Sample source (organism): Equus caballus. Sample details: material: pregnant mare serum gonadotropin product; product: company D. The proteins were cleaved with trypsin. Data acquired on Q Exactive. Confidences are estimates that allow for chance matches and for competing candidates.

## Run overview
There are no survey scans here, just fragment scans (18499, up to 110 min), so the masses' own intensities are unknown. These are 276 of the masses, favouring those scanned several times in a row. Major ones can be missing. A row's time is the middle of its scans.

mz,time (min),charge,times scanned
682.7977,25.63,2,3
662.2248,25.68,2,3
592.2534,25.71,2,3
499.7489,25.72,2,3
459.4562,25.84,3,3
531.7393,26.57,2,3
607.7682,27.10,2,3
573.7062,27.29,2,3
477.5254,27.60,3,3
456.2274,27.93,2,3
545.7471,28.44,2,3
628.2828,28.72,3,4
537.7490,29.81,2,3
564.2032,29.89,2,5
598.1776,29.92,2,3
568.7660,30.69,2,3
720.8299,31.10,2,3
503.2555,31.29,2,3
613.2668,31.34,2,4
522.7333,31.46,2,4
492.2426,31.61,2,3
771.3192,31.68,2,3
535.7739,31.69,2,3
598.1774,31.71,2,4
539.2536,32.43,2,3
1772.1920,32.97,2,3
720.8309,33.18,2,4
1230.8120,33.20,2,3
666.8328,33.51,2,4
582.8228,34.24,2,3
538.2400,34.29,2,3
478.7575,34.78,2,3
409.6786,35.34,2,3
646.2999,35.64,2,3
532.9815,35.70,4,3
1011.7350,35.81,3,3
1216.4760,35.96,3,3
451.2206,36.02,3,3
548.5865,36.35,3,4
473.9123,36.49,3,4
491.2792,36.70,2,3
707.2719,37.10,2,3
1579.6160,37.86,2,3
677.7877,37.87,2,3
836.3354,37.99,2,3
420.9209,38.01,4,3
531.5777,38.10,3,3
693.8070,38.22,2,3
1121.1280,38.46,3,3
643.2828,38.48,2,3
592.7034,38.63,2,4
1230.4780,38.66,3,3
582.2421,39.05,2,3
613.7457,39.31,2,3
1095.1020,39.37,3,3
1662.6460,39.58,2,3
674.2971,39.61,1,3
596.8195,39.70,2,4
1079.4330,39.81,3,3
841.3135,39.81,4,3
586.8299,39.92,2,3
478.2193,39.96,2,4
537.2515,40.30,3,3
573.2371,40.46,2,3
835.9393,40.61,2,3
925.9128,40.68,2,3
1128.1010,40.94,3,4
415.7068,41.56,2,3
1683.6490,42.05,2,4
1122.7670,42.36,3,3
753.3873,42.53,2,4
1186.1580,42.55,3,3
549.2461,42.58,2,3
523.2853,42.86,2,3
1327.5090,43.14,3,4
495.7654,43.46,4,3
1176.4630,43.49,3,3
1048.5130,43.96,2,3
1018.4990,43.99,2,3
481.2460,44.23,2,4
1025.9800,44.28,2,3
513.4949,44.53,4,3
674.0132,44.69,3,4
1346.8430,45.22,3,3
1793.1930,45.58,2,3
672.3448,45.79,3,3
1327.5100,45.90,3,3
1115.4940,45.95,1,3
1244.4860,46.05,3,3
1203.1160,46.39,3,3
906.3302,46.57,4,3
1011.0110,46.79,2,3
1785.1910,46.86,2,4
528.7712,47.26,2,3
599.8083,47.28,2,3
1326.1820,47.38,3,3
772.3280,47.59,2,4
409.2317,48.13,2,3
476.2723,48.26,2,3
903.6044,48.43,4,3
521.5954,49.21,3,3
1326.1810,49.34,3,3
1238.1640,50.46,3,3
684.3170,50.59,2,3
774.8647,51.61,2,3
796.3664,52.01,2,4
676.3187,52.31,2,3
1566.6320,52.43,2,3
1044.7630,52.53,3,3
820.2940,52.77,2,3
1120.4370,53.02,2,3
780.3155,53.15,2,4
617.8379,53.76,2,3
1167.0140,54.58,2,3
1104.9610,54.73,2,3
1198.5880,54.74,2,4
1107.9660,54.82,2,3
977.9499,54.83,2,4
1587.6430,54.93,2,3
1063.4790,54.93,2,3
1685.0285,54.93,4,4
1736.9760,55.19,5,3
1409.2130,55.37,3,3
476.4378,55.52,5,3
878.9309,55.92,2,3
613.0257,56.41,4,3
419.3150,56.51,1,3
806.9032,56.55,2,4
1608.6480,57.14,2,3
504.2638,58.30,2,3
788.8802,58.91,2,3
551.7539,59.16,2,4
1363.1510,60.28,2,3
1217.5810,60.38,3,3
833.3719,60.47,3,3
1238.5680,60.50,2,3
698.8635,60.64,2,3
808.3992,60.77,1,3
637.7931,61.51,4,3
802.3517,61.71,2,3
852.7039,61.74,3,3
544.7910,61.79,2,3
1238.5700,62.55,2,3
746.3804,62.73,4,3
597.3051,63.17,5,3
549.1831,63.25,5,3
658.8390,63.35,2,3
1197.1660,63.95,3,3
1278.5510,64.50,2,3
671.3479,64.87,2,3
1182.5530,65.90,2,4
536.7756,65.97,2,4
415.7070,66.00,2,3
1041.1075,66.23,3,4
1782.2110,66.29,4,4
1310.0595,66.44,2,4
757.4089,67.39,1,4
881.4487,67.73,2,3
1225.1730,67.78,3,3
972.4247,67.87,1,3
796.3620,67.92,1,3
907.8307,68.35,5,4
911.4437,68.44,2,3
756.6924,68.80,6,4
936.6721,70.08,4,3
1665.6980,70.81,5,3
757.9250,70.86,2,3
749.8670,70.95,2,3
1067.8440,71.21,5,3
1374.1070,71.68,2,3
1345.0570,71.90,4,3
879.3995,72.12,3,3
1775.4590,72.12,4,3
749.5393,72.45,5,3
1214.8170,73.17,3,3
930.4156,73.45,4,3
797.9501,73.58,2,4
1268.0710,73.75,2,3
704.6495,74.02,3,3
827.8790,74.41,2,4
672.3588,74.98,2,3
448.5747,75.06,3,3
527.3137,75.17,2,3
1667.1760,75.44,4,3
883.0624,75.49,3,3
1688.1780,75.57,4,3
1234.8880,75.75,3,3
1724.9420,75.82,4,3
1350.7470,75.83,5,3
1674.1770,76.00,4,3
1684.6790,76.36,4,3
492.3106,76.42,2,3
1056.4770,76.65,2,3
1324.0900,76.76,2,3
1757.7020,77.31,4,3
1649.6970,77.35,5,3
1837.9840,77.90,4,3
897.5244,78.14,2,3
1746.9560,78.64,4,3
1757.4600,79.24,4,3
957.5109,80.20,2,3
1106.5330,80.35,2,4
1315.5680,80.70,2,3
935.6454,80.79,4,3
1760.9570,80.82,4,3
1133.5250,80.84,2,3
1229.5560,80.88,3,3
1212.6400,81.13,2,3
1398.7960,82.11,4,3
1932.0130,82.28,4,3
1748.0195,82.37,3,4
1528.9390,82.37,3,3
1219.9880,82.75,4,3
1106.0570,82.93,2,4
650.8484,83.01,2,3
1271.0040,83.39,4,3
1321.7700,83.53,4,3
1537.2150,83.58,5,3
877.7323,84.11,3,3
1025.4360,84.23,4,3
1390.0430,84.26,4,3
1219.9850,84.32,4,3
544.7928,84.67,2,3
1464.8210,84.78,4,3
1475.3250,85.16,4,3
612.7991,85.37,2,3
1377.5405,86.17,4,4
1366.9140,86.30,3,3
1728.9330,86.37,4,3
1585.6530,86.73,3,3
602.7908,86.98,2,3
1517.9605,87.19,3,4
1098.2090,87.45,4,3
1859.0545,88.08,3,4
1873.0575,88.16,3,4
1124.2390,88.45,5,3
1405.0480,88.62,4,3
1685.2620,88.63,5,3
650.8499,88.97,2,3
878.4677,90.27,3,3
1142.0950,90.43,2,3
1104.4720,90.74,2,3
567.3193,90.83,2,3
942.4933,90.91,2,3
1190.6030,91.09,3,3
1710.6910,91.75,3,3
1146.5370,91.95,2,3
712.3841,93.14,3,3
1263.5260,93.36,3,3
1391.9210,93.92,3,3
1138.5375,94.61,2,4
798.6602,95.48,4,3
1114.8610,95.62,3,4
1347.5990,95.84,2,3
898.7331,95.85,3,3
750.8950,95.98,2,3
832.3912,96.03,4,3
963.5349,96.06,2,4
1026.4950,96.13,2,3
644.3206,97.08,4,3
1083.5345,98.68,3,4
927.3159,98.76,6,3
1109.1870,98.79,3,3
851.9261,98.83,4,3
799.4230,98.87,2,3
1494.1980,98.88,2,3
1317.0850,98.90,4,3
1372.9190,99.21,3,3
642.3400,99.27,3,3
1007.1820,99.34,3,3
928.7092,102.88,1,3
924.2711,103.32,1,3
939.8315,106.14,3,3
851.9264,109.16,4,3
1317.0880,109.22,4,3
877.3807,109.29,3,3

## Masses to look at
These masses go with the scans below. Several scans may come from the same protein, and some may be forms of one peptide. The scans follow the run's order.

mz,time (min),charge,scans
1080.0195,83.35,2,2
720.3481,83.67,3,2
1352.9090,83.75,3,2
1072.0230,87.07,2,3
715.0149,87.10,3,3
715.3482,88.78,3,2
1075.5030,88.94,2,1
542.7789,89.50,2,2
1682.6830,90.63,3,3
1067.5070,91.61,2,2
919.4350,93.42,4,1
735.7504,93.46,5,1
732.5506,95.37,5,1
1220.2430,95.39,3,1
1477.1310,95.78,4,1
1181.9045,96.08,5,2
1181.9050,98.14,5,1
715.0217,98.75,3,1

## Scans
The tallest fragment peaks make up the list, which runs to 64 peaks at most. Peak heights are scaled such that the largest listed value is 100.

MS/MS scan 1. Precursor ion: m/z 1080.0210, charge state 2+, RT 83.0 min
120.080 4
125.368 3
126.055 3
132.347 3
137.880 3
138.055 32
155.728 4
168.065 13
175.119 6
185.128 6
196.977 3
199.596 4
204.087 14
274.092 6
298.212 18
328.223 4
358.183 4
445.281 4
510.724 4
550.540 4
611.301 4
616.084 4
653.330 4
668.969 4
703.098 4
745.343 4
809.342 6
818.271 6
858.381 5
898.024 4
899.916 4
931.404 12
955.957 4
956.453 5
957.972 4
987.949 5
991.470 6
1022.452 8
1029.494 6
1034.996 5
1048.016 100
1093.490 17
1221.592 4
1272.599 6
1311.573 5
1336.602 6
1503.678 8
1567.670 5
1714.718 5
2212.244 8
Fragment annotation: 175.119: y1, 809.342: y6, 1022.452: y8, 1093.490: y9, 1221.592: y10, 611.301: y10++, 1336.602: y11, 1567.670: y13, 931.404: y15++, 987.949: y16++, 185.128: b2, 298.212: b3, 445.281: b4, 745.343: y6-CH4SO, 1029.494: y9-CH4SO, 1503.678: y13-CH4SO, 955.957: y16-CH4SO++, 1048.016: parent-CH4SO++, 120.080: immonium F, 956.453: y16-CH4SO++ M+1
Possible peptides:
- IALFFC[+57.0215]ADKANVTEEQM[+15.9949]R [0.99]

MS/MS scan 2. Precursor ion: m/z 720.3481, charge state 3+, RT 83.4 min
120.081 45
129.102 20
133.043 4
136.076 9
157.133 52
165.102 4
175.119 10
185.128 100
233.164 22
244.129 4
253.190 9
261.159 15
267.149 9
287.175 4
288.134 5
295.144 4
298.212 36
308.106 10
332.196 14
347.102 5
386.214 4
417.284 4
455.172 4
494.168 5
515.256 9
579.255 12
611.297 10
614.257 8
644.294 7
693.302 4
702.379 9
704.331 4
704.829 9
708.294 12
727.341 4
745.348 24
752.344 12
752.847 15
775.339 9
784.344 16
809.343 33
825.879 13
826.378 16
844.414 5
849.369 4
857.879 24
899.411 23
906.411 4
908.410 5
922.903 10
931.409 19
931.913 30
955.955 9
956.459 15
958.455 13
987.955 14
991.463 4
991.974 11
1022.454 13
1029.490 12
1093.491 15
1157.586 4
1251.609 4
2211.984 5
The same neutral mass as scan 1, at another charge and at about the same time. Shared peaks include scan 1's b3, y1, y6, y8, y9, y10++, y15++ and y16++.
Fragment annotation: 175.119: y1, 579.255: y4, 708.294: y5, 809.343: y6, 908.410: y7, 1022.454: y8, 1093.491: y9, 611.297: y10++, 704.331: y12++, 784.344: y13++, 857.879: y14++, 931.409: y15++, 987.955: y16++, 185.128: b2, 298.212: b3, 1251.609: b11, 386.214: y3-CH4SO, 515.256: y4-CH4SO, 644.294: y5-CH4SO, 745.348: y6-CH4SO, 844.414: y7-CH4SO, 958.455: y8-CH4SO, 1029.490: y9-CH4SO, 1157.586: y10-CH4SO, 752.344: y13-CH4SO++, 775.339: y13-H2O++, 825.879: y14-CH4SO++, 849.369: y14-NH3++, 899.411: y15-CH4SO++, 922.903: y15-NH3++, 955.955: y16-CH4SO++, 157.133: a2, 233.164: LF-CO internal, 244.129: DK internal, 261.159: LF internal, 267.149: FF-CO internal, 295.144: FF internal, 308.106: FC[+57.0215] internal, 332.196: ALF internal, 347.102: C[+57.0215]AD internal, 455.172: FFC[+57.0215] internal, 494.168: FC[+57.0215]AD internal, 120.081: immonium F, 133.043: immonium C(cam), 752.847: y13-CH4SO++ M+1, 826.378: y14-CH4SO++ M+1, 931.913: y15++ M+1, 956.459: y16-CH4SO++ M+1
Possible peptides:
- IALFFC[+57.0215]ADKANVTEEQM[+15.9949]R [0.99]

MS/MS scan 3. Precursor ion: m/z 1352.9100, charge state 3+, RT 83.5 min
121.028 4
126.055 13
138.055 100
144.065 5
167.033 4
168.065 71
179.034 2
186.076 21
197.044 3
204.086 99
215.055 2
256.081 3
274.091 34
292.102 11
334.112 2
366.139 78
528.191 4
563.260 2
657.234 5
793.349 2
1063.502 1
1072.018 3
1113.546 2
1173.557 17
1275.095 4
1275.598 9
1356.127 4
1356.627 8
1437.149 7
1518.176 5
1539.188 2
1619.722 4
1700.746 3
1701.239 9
Fragment annotation: -
Possible peptides: no confident match

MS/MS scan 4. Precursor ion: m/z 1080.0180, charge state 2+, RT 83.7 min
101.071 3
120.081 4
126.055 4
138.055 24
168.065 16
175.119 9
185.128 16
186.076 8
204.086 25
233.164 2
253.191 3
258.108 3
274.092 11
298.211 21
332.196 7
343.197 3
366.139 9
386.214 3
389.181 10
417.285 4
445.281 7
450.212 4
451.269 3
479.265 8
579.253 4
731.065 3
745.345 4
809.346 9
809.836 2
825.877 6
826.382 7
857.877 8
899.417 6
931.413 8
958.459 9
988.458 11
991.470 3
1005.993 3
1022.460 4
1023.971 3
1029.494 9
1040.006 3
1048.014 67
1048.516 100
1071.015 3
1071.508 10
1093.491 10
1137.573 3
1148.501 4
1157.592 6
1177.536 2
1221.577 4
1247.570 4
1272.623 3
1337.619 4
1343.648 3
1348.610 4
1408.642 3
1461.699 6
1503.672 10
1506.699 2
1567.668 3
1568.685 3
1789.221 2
The same neutral mass as scan 2, at another charge and at about the same time. The peaks in common include scan 2's b3, y1, y4, y6, y8, y9, y14++ and y15++.
Fragment annotation: 175.119: y1, 450.212: y3, 579.253: y4, 809.346: y6, 1022.460: y8, 1093.491: y9, 1221.577: y10, 1567.668: y13, 857.877: y14++, 931.413: y15++, 185.128: b2, 298.211: b3, 445.281: b4, 1137.573: b10, 386.214: y3-CH4SO, 745.345: y6-CH4SO, 958.459: y8-CH4SO, 1029.494: y9-CH4SO, 1157.592: y10-CH4SO, 1272.623: y11-CH4SO, 1343.648: y12-CH4SO, 825.877: y14-CH4SO++, 899.417: y15-CH4SO++, 417.285: a4, 1048.014: parent-CH4SO++, 1071.015: parent-H2O++, 1071.508: parent-NH3++, 258.108: EQ internal, 332.196: ALF internal, 479.265: ALFF internal, 101.071: immonium Q, 120.081: immonium F, 826.382: y14-CH4SO++ M+1, 1048.516: parent-CH4SO++ M+1
Possible peptides:
- IALFFC[+57.0215]ADKANVTEEQM[+15.9949]R [0.99]

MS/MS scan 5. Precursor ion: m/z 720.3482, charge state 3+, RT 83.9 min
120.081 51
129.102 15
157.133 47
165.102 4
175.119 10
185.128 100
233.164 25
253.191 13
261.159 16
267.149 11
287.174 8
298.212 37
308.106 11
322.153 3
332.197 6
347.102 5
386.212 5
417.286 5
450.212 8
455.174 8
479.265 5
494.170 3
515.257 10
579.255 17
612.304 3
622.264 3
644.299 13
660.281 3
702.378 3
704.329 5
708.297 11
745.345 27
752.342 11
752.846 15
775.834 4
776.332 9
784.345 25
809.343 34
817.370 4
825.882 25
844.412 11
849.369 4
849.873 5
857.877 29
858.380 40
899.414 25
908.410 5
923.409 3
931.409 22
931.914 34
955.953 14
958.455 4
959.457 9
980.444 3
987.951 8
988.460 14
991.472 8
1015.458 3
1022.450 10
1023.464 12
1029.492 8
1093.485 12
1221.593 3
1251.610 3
Same precursor as scan 2. Recurring here: that scan's y7, y8, y9, y12++, y13++, y14++, y15++ and y16++.
Fragment annotation: 175.119: y1, 322.153: y2, 450.212: y3, 579.255: y4, 708.297: y5, 809.343: y6, 908.410: y7, 1022.450: y8, 1093.485: y9, 1221.593: y10, 704.329: y12++, 784.345: y13++, 857.877: y14++, 931.409: y15++, 987.951: y16++, 1023.464: y17++, 185.128: b2, 298.212: b3, 1251.610: b11, 386.212: y3-CH4SO, 515.257: y4-CH4SO, 644.299: y5-CH4SO, 745.345: y6-CH4SO, 844.412: y7-CH4SO, 958.455: y8-CH4SO, 1029.492: y9-CH4SO, 752.342: y13-CH4SO++, 775.834: y13-NH3++, 825.882: y14-CH4SO++, 849.369: y14-NH3++, 899.414: y15-CH4SO++, 955.953: y16-CH4SO++, 991.472: y17-CH4SO++, 157.133: a2, 233.164: LF-CO internal, 261.159: LF internal, 308.106: FC[+57.0215] internal, 332.197: ALF internal, 347.102: C[+57.0215]AD internal, 455.174: FFC[+57.0215] internal, 479.265: ALFF internal, 494.170: FC[+57.0215]AD internal, 120.081: immonium F, 752.846: y13-CH4SO++ M+1, 849.873: y14-NH3++ M+1, 858.380: y14++ M+1, 931.914: y15++ M+1, 988.460: y16++ M+1
Possible peptides:
- IALFFC[+57.0215]ADKANVTEEQM[+15.9949]R [0.99]

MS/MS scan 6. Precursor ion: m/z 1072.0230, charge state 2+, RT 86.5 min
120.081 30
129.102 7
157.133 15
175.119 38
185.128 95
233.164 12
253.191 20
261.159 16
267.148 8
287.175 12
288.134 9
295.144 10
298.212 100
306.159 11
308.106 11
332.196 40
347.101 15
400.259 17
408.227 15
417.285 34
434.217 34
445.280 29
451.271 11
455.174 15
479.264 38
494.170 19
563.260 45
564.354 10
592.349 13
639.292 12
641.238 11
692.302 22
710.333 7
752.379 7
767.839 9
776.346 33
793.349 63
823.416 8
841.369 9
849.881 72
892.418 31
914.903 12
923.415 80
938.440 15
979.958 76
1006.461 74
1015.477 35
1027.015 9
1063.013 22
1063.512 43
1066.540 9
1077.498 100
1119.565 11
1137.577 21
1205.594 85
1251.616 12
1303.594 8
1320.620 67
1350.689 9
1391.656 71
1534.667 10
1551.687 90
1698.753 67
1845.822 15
Relative to scan 4, the neutral mass is about 15.99 Da lighter. Recurring here: scan 4's b2, b3, b4, b10 and y1. Shifted by that mass: scan 4's y3 to 434.217, y4 to 563.260, y6 to 793.349, y8 to 1006.461, y9 to 1077.498.
Fragment annotation: 175.119: y1, 306.159: y2, 434.217: y3, 563.260: y4, 692.302: y5, 793.349: y6, 892.418: y7, 1006.461: y8, 1077.498: y9, 1205.594: y10, 1320.620: y11, 1391.656: y12, 1551.687: y13, 776.346: y13++, 1698.753: y14, 849.881: y14++, 1845.822: y15, 923.415: y15++, 979.958: y16++, 1015.477: y17++, 185.128: b2, 298.212: b3, 445.280: b4, 592.349: b5, 752.379: b6, 823.416: b7, 938.440: b8, 1066.540: b9, 1137.577: b10, 1251.616: b11, 1350.689: b12, 1303.594: y11-NH3, 1534.667: y13-NH3, 767.839: y13-NH3++, 841.369: y14-NH3++, 914.903: y15-NH3++, 1119.565: b10-H2O, 157.133: a2, 417.285: a4, 564.354: a5, 1063.013: parent-H2O++, 1063.512: parent-NH3++, 233.164: LF-CO internal, 261.159: LF internal, 267.148: FF-CO internal, 295.144: FF internal, 308.106: FC[+57.0215] internal, 332.196: ALF internal, 347.101: C[+57.0215]AD internal, 408.227: LFF internal, 455.174: FFC[+57.0215] internal, 479.264: ALFF internal, 494.170: FC[+57.0215]AD internal, 120.081: immonium F
Possible peptides:
- IALFFC[+57.0215]ADKANVTEEQMR [0.99]

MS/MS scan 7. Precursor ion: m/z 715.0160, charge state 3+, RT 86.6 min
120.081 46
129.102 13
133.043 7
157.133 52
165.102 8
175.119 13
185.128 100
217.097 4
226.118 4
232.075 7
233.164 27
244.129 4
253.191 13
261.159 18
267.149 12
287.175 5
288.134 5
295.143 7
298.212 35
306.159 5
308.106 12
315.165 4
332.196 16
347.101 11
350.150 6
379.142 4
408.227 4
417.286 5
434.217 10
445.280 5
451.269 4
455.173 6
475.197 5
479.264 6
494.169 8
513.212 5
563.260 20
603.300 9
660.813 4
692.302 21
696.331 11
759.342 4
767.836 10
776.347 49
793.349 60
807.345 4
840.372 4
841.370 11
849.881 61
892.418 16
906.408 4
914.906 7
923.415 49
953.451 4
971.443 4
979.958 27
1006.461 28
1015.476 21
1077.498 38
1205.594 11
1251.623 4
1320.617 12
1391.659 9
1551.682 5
The same neutral mass as scan 6, in a different charge state and at about the same time. The peaks in common include scan 6's y11, y12, y13, y13++, y14++, y15++, y16++ and y17++.
Fragment annotation: 175.119: y1, 306.159: y2, 434.217: y3, 563.260: y4, 692.302: y5, 793.349: y6, 892.418: y7, 1006.461: y8, 1077.498: y9, 1205.594: y10, 603.300: y10++, 1320.617: y11, 660.813: y11++, 1391.659: y12, 696.331: y12++, 1551.682: y13, 776.347: y13++, 849.881: y14++, 923.415: y15++, 979.958: y16++, 1015.476: y17++, 185.128: b2, 298.212: b3, 445.280: b4, 1251.623: b11, 767.836: y13-NH3++, 841.370: y14-NH3++, 914.906: y15-NH3++, 971.443: y16-NH3++, 157.133: a2, 417.286: a4, 232.075: C[+57.0215]A internal, 233.164: LF-CO internal, 244.129: DK internal, 261.159: LF internal, 267.149: FF-CO internal, 295.143: FF internal, 308.106: FC[+57.0215] internal, 315.165: ADK internal, 332.196: ALF internal, 347.101: C[+57.0215]AD internal, 379.142: FC[+57.0215]A internal, 408.227: LFF internal, 455.173: FFC[+57.0215] internal, 475.197: C[+57.0215]ADK internal, 479.264: ALFF internal, 494.169: FC[+57.0215]AD internal, 120.081: immonium F, 133.043: immonium C(cam)
Possible peptides:
- IALFFC[+57.0215]ADKANVTEEQMR [0.99]

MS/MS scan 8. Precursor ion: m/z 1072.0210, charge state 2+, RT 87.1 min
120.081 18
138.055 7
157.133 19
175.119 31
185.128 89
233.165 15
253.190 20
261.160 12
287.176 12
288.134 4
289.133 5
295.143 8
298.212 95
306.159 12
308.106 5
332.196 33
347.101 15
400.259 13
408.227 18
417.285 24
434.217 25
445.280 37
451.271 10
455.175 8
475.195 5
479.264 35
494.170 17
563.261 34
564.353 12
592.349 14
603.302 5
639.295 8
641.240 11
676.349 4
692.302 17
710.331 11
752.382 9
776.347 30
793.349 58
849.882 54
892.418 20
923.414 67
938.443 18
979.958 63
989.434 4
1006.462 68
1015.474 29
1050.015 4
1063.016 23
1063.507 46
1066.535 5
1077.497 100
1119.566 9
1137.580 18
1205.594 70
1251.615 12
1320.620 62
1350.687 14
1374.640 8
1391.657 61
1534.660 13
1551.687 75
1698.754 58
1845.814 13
The same neutral mass as scan 7, at another charge. Recurring here: scan 7's y11, y12, y13, y13++, y14++, y15++, y16++ and y17++.
Fragment annotation: 175.119: y1, 306.159: y2, 434.217: y3, 563.261: y4, 692.302: y5, 793.349: y6, 892.418: y7, 1006.462: y8, 1077.497: y9, 1205.594: y10, 603.302: y10++, 1320.620: y11, 1391.657: y12, 1551.687: y13, 776.347: y13++, 1698.754: y14, 849.882: y14++, 1845.814: y15, 923.414: y15++, 979.958: y16++, 1015.474: y17++, 185.128: b2, 298.212: b3, 445.280: b4, 592.349: b5, 752.382: b6, 938.443: b8, 1066.535: b9, 1137.580: b10, 1251.615: b11, 1350.687: b12, 289.133: y2-NH3, 989.434: y8-NH3, 1374.640: y12-NH3, 1534.660: y13-NH3, 1119.566: b10-H2O, 157.133: a2, 417.285: a4, 564.353: a5, 1063.016: parent-H2O++, 1063.507: parent-NH3++, 233.165: LF-CO internal, 261.160: LF internal, 295.143: FF internal, 308.106: FC[+57.0215] internal, 332.196: ALF internal, 347.101: C[+57.0215]AD internal, 408.227: LFF internal, 455.175: FFC[+57.0215] internal, 475.195: C[+57.0215]ADK internal, 479.264: ALFF internal, 494.170: FC[+57.0215]AD internal, 120.081: immonium F
Possible peptides:
- IALFFC[+57.0215]ADKANVTEEQMR [0.99]

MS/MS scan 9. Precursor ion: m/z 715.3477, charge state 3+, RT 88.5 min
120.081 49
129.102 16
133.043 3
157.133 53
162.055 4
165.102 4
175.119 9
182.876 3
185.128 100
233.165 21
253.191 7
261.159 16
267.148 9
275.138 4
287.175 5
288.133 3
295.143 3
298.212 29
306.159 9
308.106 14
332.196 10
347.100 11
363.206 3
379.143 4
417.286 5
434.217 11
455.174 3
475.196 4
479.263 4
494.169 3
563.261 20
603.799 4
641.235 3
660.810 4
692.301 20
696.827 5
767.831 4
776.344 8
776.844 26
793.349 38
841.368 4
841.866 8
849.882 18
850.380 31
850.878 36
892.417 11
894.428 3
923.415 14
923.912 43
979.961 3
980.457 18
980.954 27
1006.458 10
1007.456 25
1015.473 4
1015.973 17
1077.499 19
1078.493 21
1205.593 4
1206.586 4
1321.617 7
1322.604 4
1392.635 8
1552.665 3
Compared with scan 6, this peptide measures about 0.99 Da heavier. Shared peaks include scan 6's b3, y1, y2, y3, y4, y5, y6 and y7. Shifted by that mass: scan 6's y8 to 1007.456, y9 to 1078.493, y10 to 1206.586, y11 to 1321.617, y12 to 1392.635.
Fragment annotation: 175.119: y1, 306.159: y2, 434.217: y3, 563.261: y4, 692.301: y5, 793.349: y6, 892.417: y7, 1007.456: y8, 1078.493: y9, 1206.586: y10, 603.799: y10++, 1321.617: y11, 1392.635: y12, 696.827: y12++, 1552.665: y13, 776.844: y13++, 850.380: y14++, 923.912: y15++, 980.457: y16++, 1015.973: y17++, 185.128: b2, 298.212: b3, 767.831: y13-H2O++, 841.368: y14-H2O++, 841.866: y14-NH3++, 157.133: a2, 233.165: LF-CO internal, 261.159: LF internal, 267.148: FF-CO internal, 295.143: FF internal, 308.106: FC[+57.0215] internal, 332.196: ALF internal, 347.100: C[+57.0215]AD internal, 379.143: FC[+57.0215]A internal, 455.174: FFC[+57.0215] internal, 475.196: C[+57.0215]ADK internal, 479.263: ALFF internal, 494.169: FC[+57.0215]AD internal, 120.081: immonium F, 133.043: immonium C(cam), 850.878: y14++ M+1, 980.954: y16++ M+1
Possible peptides:
- IALFFC[+57.0215]ADKAN[+0.9840]VTEEQMR [0.85]

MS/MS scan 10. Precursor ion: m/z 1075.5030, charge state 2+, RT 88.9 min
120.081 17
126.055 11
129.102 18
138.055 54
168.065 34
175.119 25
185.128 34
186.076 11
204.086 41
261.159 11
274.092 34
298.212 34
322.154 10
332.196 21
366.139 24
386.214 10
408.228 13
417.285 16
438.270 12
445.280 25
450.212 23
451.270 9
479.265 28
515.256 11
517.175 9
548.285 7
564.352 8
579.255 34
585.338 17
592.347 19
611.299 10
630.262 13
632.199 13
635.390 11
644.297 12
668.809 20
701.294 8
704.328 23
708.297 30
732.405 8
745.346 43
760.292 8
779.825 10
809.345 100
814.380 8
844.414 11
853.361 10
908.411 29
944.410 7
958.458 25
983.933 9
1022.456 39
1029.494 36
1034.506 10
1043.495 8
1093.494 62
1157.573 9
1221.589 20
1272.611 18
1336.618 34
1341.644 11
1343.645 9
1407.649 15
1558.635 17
Compared with scan 4, this peptide measures about 9.03 Da lighter. Recurring here: that scan's b4, y1, y3, y4, y6, y8, y9 and y10. Moved by the same mass, divided by the ion's charge: that scan's y13 to 1558.635, y14++ to 853.361.
Fragment annotation: 175.119: y1, 322.154: y2, 450.212: y3, 579.255: y4, 708.297: y5, 809.345: y6, 908.411: y7, 1022.456: y8, 1093.494: y9, 1221.589: y10, 611.299: y10++, 1336.618: y11, 668.809: y11++, 1407.649: y12, 704.328: y12++, 1558.635: y13, 779.825: y13++, 853.361: y14++, 185.128: b2, 298.212: b3, 445.280: b4, 592.347: b5, 814.380: b7, 1341.644: b12, 386.214: y3-CH4SO, 515.256: y4-CH4SO, 644.297: y5-CH4SO, 745.346: y6-CH4SO, 844.414: y7-CH4SO, 958.458: y8-CH4SO, 1029.494: y9-CH4SO, 1272.611: y11-CH4SO, 1343.645: y12-CH4SO, 417.285: a4, 564.352: a5, 1043.495: parent-CH4SO++, 261.159: LF internal, 332.196: ALF internal, 408.228: LFF internal, 479.265: ALFF internal, 517.175: FFC[+47.9847]A internal, 120.081: immonium F
Possible peptides:
- IALFFC[+47.9847]ADKANVTEEQM[+15.9949]R [0.90]

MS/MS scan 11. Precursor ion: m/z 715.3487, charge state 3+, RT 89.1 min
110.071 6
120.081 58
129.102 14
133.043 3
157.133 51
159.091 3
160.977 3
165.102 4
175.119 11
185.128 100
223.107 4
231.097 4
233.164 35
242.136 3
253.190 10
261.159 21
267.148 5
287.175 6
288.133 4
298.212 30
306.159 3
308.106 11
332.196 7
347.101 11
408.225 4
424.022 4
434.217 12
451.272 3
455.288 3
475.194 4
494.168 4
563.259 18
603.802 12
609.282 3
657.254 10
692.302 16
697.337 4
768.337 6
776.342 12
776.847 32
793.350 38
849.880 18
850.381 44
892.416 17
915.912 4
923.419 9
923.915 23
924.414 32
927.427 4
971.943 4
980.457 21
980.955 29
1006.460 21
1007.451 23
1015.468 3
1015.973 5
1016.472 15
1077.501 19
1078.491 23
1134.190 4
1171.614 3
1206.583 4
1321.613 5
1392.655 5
Same precursor as scan 9. Shared peaks include that scan's y10++, y11, y12, y13++, y14++, y15++, y16++ and y17++.
Fragment annotation: 175.119: y1, 306.159: y2, 434.217: y3, 563.259: y4, 692.302: y5, 793.350: y6, 892.416: y7, 1007.451: y8, 1078.491: y9, 1206.583: y10, 603.802: y10++, 1321.613: y11, 1392.655: y12, 776.847: y13++, 850.381: y14++, 923.915: y15++, 980.457: y16++, 1015.973: y17++, 185.128: b2, 298.212: b3, 768.337: y13-NH3++, 971.943: y16-NH3++, 157.133: a2, 231.097: TE internal, 233.164: LF-CO internal, 261.159: LF internal, 308.106: FC[+57.0215] internal, 332.196: ALF internal, 347.101: C[+57.0215]AD internal, 120.081: immonium F, 133.043: immonium C(cam), 924.414: y15++ M+1, 980.955: y16++ M+1
Possible peptides:
- IALFFC[+57.0215]ADKAN[+0.9840]VTEEQMR [0.90]

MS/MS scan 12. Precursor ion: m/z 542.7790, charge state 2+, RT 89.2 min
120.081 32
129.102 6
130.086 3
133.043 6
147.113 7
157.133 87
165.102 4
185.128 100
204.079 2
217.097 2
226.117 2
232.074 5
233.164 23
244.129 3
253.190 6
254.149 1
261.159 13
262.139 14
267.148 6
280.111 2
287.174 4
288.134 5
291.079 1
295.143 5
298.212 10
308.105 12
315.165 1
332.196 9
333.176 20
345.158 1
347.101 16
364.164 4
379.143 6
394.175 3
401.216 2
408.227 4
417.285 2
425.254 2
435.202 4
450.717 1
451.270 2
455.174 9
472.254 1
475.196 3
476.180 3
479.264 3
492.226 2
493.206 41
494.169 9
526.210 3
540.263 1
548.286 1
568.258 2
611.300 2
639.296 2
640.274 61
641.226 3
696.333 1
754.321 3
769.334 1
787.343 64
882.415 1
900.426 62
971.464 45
Relative to scan 7, the neutral mass is about 1058.48 Da lighter. Recurring here: that scan's b2 and b3. Moved by the same mass, divided by the ion's charge: that scan's y10 to 147.113 (y1 here), y11 to 262.139 (y2 here), y12 to 333.176 (y3 here), y13 to 493.206 (y4 here), y15++ to 394.175 (y6++ here).
Fragment annotation: 147.113: y1, 262.139: y2, 333.176: y3, 493.206: y4, 640.274: y5, 787.343: y6, 394.175: y6++, 900.426: y7, 450.717: y7++, 971.464: y8, 185.128: b2, 298.212: b3, 129.102: y1-H2O, 130.086: y1-NH3, 244.129: y2-H2O, 315.165: y3-H2O, 475.196: y4-H2O, 476.180: y4-NH3, 769.334: y6-H2O, 882.415: y7-H2O, 157.133: a2, 204.079: C[+57.0215]A-CO internal, 232.074: C[+57.0215]A internal, 233.164: LF-CO internal, 261.159: LF internal, 267.148: FF-CO internal, 280.111: FC[+57.0215]-CO internal, 295.143: FF internal, 308.105: FC[+57.0215] internal, 332.196: ALF internal, 347.101: C[+57.0215]AD internal, 379.143: FC[+57.0215]A internal, 408.227: LFF internal, 455.174: FFC[+57.0215] internal, 479.264: ALFF internal, 494.169: FC[+57.0215]AD internal, 526.210: FFC[+57.0215]A internal, 568.258: LFFC[+57.0215] internal, 120.081: immonium F, 133.043: immonium C(cam)
Possible peptides:
- IALFFC[+57.0215]ADK [0.99]

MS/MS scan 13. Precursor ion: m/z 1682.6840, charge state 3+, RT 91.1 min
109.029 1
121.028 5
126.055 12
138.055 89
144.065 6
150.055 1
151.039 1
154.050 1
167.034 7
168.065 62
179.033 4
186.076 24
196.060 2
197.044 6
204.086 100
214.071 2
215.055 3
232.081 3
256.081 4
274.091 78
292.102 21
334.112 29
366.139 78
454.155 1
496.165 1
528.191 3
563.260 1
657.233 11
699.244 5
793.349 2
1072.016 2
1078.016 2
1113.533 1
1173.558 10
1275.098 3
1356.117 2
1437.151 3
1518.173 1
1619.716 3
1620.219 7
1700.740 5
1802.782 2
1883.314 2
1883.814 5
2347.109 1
Fragment annotation: -
Possible peptides: unknown

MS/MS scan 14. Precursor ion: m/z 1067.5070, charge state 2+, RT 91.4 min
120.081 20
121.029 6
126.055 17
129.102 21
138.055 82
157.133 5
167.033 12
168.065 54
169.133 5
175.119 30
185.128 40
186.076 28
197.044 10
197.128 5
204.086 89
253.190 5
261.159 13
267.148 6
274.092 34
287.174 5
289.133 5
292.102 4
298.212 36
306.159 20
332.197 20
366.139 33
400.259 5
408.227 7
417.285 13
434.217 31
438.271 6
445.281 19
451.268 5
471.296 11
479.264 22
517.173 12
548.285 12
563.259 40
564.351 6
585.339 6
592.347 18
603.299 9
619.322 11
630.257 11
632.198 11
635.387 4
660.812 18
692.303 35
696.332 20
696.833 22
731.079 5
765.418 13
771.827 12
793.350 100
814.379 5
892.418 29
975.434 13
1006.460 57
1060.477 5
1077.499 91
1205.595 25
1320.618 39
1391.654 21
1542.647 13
Compared with scan 7, the neutral mass is about 9.03 Da lighter. The peaks in common include scan 7's y8, y9, y10, y10++, y11, y11++, y12 and y12++. Shifted by that mass, divided by the ion's charge: that scan's y13 to 1542.647, y13++ to 771.827, y16++ to 975.434.
Fragment annotation: 175.119: y1, 306.159: y2, 434.217: y3, 563.259: y4, 692.303: y5, 793.350: y6, 892.418: y7, 1006.460: y8, 1077.499: y9, 1205.595: y10, 603.299: y10++, 1320.618: y11, 660.812: y11++, 1391.654: y12, 696.332: y12++, 1542.647: y13, 771.827: y13++, 975.434: y16++, 185.128: b2, 298.212: b3, 445.281: b4, 592.347: b5, 814.379: b7, 289.133: y2-NH3, 1060.477: y9-NH3, 157.133: a2, 417.285: a4, 564.351: a5, 261.159: LF internal, 332.197: ALF internal, 408.227: LFF internal, 479.264: ALFF internal, 517.173: FFC[+47.9847]A internal, 120.081: immonium F, 696.833: y12++ M+1
Possible peptides:
- IALFFC[+47.9847]ADKANVTEEQMR [0.90]

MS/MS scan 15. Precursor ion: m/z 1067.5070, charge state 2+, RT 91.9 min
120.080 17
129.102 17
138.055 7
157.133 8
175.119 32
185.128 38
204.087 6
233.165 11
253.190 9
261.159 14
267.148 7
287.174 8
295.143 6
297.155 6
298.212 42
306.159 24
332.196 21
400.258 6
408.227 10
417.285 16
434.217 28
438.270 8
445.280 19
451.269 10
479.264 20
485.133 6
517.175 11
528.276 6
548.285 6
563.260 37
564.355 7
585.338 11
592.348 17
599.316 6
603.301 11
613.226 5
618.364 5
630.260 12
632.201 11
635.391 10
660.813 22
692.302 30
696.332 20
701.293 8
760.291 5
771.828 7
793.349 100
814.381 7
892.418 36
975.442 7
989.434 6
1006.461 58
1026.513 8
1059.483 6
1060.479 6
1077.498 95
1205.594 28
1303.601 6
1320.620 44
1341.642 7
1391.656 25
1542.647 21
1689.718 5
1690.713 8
The same precursor as scan 14. Recurring here: that scan's y10++, y11, y11++, y12, y12++, y13, y13++ and y16++.
Fragment annotation: 175.119: y1, 306.159: y2, 434.217: y3, 563.260: y4, 692.302: y5, 793.349: y6, 892.418: y7, 1006.461: y8, 1077.498: y9, 1205.594: y10, 603.301: y10++, 1320.620: y11, 660.813: y11++, 1391.656: y12, 696.332: y12++, 1542.647: y13, 771.828: y13++, 1689.718: y14, 975.442: y16++, 185.128: b2, 298.212: b3, 445.280: b4, 592.348: b5, 814.381: b7, 1341.642: b12, 989.434: y8-NH3, 1059.483: y9-H2O, 1060.479: y9-NH3, 1303.601: y11-NH3, 157.133: a2, 417.285: a4, 564.355: a5, 233.165: LF-CO internal, 261.159: LF internal, 267.148: FF-CO internal, 295.143: FF internal, 332.196: ALF internal, 408.227: LFF internal, 479.264: ALFF internal, 485.133: FC[+47.9847]AD internal, 517.175: FFC[+47.9847]A internal, 120.080: immonium F, 1690.713: y14 M+1
Possible peptides:
- IALFFC[+47.9847]ADKANVTEEQMR [0.90]

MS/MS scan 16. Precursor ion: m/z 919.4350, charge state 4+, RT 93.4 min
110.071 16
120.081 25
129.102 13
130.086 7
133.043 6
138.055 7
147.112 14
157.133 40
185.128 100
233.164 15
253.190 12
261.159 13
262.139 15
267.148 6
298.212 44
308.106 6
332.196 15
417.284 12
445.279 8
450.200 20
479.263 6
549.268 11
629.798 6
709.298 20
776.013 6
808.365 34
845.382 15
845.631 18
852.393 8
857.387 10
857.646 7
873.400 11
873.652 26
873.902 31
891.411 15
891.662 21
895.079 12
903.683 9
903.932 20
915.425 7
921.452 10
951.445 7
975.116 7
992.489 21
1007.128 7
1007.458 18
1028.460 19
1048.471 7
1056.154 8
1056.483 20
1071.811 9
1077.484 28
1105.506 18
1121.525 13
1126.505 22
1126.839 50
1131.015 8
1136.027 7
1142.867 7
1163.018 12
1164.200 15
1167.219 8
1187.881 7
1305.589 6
Compared with scan 1, this peptide measures about 1515.68 Da heavier. Recurring here: that scan's b2, b3 and b4.
Fragment annotation: 147.112: y1, 262.139: y2, 450.200: y4, 549.268: y5, 709.298: y6, 808.365: y7, 921.452: y8, 992.489: y9, 1121.525: y10, 629.798: y11++, 1163.018: y19++, 951.445: y24+++, 975.116: y25+++, 1028.460: y26+++, 1077.484: y27+++, 1126.505: y28+++, 1164.200: y29+++, 873.400: y29++++, 1187.881: y30+++, 185.128: b2, 298.212: b3, 445.279: b4, 895.079: b22+++, 129.102: y1-H2O, 130.086: y1-NH3, 1131.015: y19-CH4SO++, 157.133: a2, 417.284: a4, 233.164: LF-CO internal, 261.159: LF internal, 308.106: FC[+57.0215] internal, 332.196: ALF internal, 479.263: ALFF internal, 110.071: immonium H, 120.081: immonium F, 133.043: immonium C(cam), 873.652: y29++++ M+1, 873.902: y29++++ M+2, 1126.839: y28+++ M+1
Possible peptides:
- IALFFC[+57.0215]ADKANVTEEQM[+15.9949]REFHEAIVC[+57.0215]VGMDK [0.99]

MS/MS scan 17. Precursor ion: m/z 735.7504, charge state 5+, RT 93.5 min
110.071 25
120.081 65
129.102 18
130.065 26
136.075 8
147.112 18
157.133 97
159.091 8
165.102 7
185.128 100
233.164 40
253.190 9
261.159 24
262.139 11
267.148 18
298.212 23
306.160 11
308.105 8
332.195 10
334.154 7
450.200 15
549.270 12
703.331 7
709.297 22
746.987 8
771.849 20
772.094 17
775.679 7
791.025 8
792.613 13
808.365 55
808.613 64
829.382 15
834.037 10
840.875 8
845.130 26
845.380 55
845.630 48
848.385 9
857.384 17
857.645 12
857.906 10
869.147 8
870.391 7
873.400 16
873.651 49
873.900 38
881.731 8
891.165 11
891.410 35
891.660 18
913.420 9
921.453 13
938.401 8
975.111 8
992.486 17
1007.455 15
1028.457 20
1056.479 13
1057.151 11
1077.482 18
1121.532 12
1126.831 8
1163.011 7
Same neutral mass as scan 16, in a different charge state and at about the same time. Recurring here: scan 16's y7, y8, y9, y10, y19++, y25+++, y26+++ and y27+++.
Fragment annotation: 147.112: y1, 262.139: y2, 450.200: y4, 549.270: y5, 709.297: y6, 808.365: y7, 921.453: y8, 992.486: y9, 1121.532: y10, 703.331: y12++, 1163.011: y19++, 775.679: y19+++, 870.391: y22+++, 975.111: y25+++, 1028.457: y26+++, 1077.482: y27+++, 185.128: b2, 298.212: b3, 129.102: y1-H2O, 157.133: a2, 233.164: LF-CO internal, 261.159: LF internal, 308.105: FC[+57.0215] internal, 332.195: ALF internal, 110.071: immonium H, 120.081: immonium F
Possible peptides:
- IALFFC[+57.0215]ADKANVTEEQM[+15.9949]REFHEAIVC[+57.0215]VGMDK [0.98]

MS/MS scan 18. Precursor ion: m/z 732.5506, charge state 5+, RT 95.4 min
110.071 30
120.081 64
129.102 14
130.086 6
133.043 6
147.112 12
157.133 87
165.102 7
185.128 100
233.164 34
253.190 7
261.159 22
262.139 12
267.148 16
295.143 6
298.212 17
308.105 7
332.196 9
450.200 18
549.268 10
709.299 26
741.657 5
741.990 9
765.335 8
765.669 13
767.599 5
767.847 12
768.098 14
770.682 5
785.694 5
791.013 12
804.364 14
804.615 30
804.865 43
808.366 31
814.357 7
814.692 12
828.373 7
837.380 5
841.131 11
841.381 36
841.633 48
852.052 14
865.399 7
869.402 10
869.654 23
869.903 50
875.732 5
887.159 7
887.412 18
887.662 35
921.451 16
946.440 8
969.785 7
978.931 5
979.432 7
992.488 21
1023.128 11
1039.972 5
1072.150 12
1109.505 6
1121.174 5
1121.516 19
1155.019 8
Against scan 16, the neutral mass is about 15.99 Da lighter. Recurring here: that scan's y1, y2, y4, y5, y6, y7, y8 and y9. Moved by the same mass, divided by the ion's charge: that scan's y19++ to 1155.019, y25+++ to 969.785, y26+++ to 1023.128, y27+++ to 1072.150, y28+++ to 1121.174.
Fragment annotation: 147.112: y1, 262.139: y2, 450.200: y4, 549.268: y5, 709.299: y6, 808.366: y7, 921.451: y8, 992.488: y9, 767.847: y13++, 1039.972: y17++, 1155.019: y19++, 841.381: y21+++, 969.785: y25+++, 1023.128: y26+++, 1072.150: y27+++, 1121.174: y28+++, 185.128: b2, 298.212: b3, 129.102: y1-H2O, 130.086: y1-NH3, 157.133: a2, 233.164: LF-CO internal, 261.159: LF internal, 267.148: FF-CO internal, 295.143: FF internal, 308.105: FC[+57.0215] internal, 332.196: ALF internal, 110.071: immonium H, 120.081: immonium F, 133.043: immonium C(cam), 1121.516: y28+++ M+1
Possible peptides:
- IALFFC[+57.0215]ADKANVTEEQMREFHEAIVC[+57.0215]VGMDK [0.99]

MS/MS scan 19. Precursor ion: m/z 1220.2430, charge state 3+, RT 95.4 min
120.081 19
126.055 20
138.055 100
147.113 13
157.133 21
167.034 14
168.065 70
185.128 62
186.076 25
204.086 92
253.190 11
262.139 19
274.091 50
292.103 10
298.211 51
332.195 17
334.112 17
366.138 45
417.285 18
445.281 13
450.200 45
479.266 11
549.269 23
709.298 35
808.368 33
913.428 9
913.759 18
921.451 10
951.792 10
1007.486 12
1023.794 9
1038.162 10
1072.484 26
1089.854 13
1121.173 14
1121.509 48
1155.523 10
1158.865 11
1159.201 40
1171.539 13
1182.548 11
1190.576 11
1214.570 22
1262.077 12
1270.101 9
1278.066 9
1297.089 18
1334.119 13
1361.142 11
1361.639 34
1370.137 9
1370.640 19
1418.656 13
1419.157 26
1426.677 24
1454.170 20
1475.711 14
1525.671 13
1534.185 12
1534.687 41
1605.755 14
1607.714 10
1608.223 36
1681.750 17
Same neutral mass as scan 18, in a different charge state and at about the same time. The peaks in common include that scan's y1, y2, y4, y5, y6, y7, y8 and y28+++.
Fragment annotation: 147.113: y1, 262.139: y2, 450.200: y4, 549.269: y5, 709.298: y6, 808.368: y7, 921.451: y8, 1534.687: y13, 1297.089: y22++, 1361.142: y23++, 1418.656: y24++, 1454.170: y25++, 1534.185: y26++, 1607.714: y27++, 1121.173: y28+++, 1158.865: y29+++, 1182.548: y30+++, 185.128: b2, 298.211: b3, 445.281: b4, 1334.119: b22++, 1475.711: b25++, 1525.671: y26-NH3++, 157.133: a2, 417.285: a4, 1214.570: parent-NH3+++, 332.195: ALF internal, 479.266: ALFF internal, 120.081: immonium F, 1121.509: y28+++ M+1, 1159.201: y29+++ M+1, 1419.157: y24++ M+1, 1608.223: y27++ M+1
Possible peptides:
- IALFFC[+57.0215]ADKANVTEEQMREFHEAIVC[+57.0215]VGMDK [0.99]

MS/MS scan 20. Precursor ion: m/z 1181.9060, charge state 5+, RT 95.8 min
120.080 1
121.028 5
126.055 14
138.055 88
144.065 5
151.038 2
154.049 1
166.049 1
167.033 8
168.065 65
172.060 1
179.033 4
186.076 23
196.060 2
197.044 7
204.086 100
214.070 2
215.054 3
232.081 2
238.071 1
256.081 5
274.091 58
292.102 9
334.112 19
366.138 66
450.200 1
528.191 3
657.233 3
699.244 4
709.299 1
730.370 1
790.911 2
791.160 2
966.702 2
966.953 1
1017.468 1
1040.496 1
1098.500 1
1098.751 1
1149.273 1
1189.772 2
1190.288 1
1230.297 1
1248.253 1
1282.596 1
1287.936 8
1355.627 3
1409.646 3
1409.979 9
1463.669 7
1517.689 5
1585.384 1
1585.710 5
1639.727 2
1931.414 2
Fragment annotation: -
Possible peptides: no confident match

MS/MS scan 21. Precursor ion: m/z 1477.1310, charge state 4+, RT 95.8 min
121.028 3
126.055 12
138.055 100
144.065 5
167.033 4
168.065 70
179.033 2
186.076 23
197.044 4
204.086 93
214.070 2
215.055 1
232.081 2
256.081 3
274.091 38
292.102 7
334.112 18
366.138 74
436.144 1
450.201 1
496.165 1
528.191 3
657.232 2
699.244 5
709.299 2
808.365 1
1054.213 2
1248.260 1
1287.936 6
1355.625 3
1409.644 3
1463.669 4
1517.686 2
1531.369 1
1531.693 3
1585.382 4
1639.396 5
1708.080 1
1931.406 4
Fragment annotation: -
Possible peptides: unidentified

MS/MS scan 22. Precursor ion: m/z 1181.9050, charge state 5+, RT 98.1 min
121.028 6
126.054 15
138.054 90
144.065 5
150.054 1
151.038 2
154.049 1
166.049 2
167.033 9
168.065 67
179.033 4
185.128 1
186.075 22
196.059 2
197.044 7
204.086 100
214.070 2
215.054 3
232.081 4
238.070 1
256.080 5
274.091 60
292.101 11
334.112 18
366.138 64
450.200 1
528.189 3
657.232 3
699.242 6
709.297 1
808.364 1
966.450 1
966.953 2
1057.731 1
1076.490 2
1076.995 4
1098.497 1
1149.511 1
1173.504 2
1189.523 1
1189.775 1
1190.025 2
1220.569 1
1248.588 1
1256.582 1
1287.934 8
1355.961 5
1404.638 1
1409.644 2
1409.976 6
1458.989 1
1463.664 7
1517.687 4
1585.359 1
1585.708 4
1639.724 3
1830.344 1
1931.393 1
Fragment annotation: -
Possible peptides: no confident match

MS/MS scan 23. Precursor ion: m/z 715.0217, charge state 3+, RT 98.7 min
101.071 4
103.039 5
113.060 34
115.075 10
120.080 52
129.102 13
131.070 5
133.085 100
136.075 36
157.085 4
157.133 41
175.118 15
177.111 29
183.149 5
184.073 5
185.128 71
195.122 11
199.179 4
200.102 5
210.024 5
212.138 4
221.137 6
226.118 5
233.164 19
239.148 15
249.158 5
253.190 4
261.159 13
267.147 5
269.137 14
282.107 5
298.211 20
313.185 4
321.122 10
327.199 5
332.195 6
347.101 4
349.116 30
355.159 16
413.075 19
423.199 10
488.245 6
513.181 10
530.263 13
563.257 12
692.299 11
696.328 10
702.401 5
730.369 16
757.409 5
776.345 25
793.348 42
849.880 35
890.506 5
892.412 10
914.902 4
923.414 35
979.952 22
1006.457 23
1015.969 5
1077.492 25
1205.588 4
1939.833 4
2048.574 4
The same neutral mass as scan 6, in a different charge state, but 12 min later. Shared peaks include scan 6's y7, y8, y9, y10, y13++, y14++, y15++ and y16++.
Fragment annotation: 175.118: y1, 563.257: y4, 692.299: y5, 793.348: y6, 892.412: y7, 1006.457: y8, 1077.492: y9, 1205.588: y10, 696.328: y12++, 776.345: y13++, 849.880: y14++, 923.414: y15++, 979.952: y16++, 185.128: b2, 298.211: b3, 914.902: y15-NH3++, 157.133: a2, 233.164: LF-CO internal, 261.159: LF internal, 332.195: ALF internal, 347.101: C[+57.0215]AD internal, 101.071: immonium Q, 120.080: immonium F
Possible peptides:
- IALFFC[+57.0215]ADKANVTEEQMR [0.90]

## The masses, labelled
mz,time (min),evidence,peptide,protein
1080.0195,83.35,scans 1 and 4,IALFFC[+57.0215]ADKANVTEEQM[+15.9949]R,Lipocalin/cytosolic fatty-acid binding domain-containing protein (A0A9L0RPN5)
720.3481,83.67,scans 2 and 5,IALFFC[+57.0215]ADKANVTEEQM[+15.9949]R,Lipocalin/cytosolic fatty-acid binding domain-containing protein (A0A9L0RPN5)
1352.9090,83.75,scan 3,unlabelled,-
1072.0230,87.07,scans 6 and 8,IALFFC[+57.0215]ADKANVTEEQMR,Lipocalin/cytosolic fatty-acid binding domain-containing protein (A0A9L0RPN5)
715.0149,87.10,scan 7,IALFFC[+57.0215]ADKANVTEEQMR,Lipocalin/cytosolic fatty-acid binding domain-containing protein (A0A9L0RPN5)
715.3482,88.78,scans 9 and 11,IALFFC[+57.0215]ADKAN[+0.9840]VTEEQMR,Lipocalin/cytosolic fatty-acid binding domain-containing protein (A0A9L0RPN5)
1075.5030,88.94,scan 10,IALFFC[+47.9847]ADKANVTEEQM[+15.9949]R,Lipocalin/cytosolic fatty-acid binding domain-containing protein (A0A9L0RPN5)
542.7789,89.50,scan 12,IALFFC[+57.0215]ADK,Lipocalin/cytosolic fatty-acid binding domain-containing protein (A0A9L0RPN5)
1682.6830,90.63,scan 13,unlabelled,-
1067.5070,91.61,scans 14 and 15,IALFFC[+47.9847]ADKANVTEEQMR,Lipocalin/cytosolic fatty-acid binding domain-containing protein (A0A9L0RPN5)
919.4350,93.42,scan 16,IALFFC[+57.0215]ADKANVTEEQM[+15.9949]REFHEAIVC[+57.0215]VGMDK,Lipocalin/cytosolic fatty-acid binding domain-containing protein (A0A9L0RPN5)
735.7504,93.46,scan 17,IALFFC[+57.0215]ADKANVTEEQM[+15.9949]REFHEAIVC[+57.0215]VGMDK,Lipocalin/cytosolic fatty-acid binding domain-containing protein (A0A9L0RPN5)
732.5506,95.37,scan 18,IALFFC[+57.0215]ADKANVTEEQMREFHEAIVC[+57.0215]VGMDK,Lipocalin/cytosolic fatty-acid binding domain-containing protein (A0A9L0RPN5)
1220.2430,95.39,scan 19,IALFFC[+57.0215]ADKANVTEEQMREFHEAIVC[+57.0215]VGMDK,Lipocalin/cytosolic fatty-acid binding domain-containing protein (A0A9L0RPN5)
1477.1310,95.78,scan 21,unlabelled,-
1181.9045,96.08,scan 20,unlabelled,-
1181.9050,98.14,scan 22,unlabelled,-
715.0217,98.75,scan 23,IALFFC[+57.0215]ADKANVTEEQMR,Lipocalin/cytosolic fatty-acid binding domain-containing protein (A0A9L0RPN5)

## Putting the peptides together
- Scans 1, 2, 4, 5, 6, 7, 8, 9, 10, 11, 12, 14, 15, 16, 17, 18, 19 and 23: 3 peptides of Lipocalin/cytosolic fatty-acid binding domain-containing protein (LOC100050100, A0A9L0RPN5). These scans cover residues 140-170 of its 201 residues.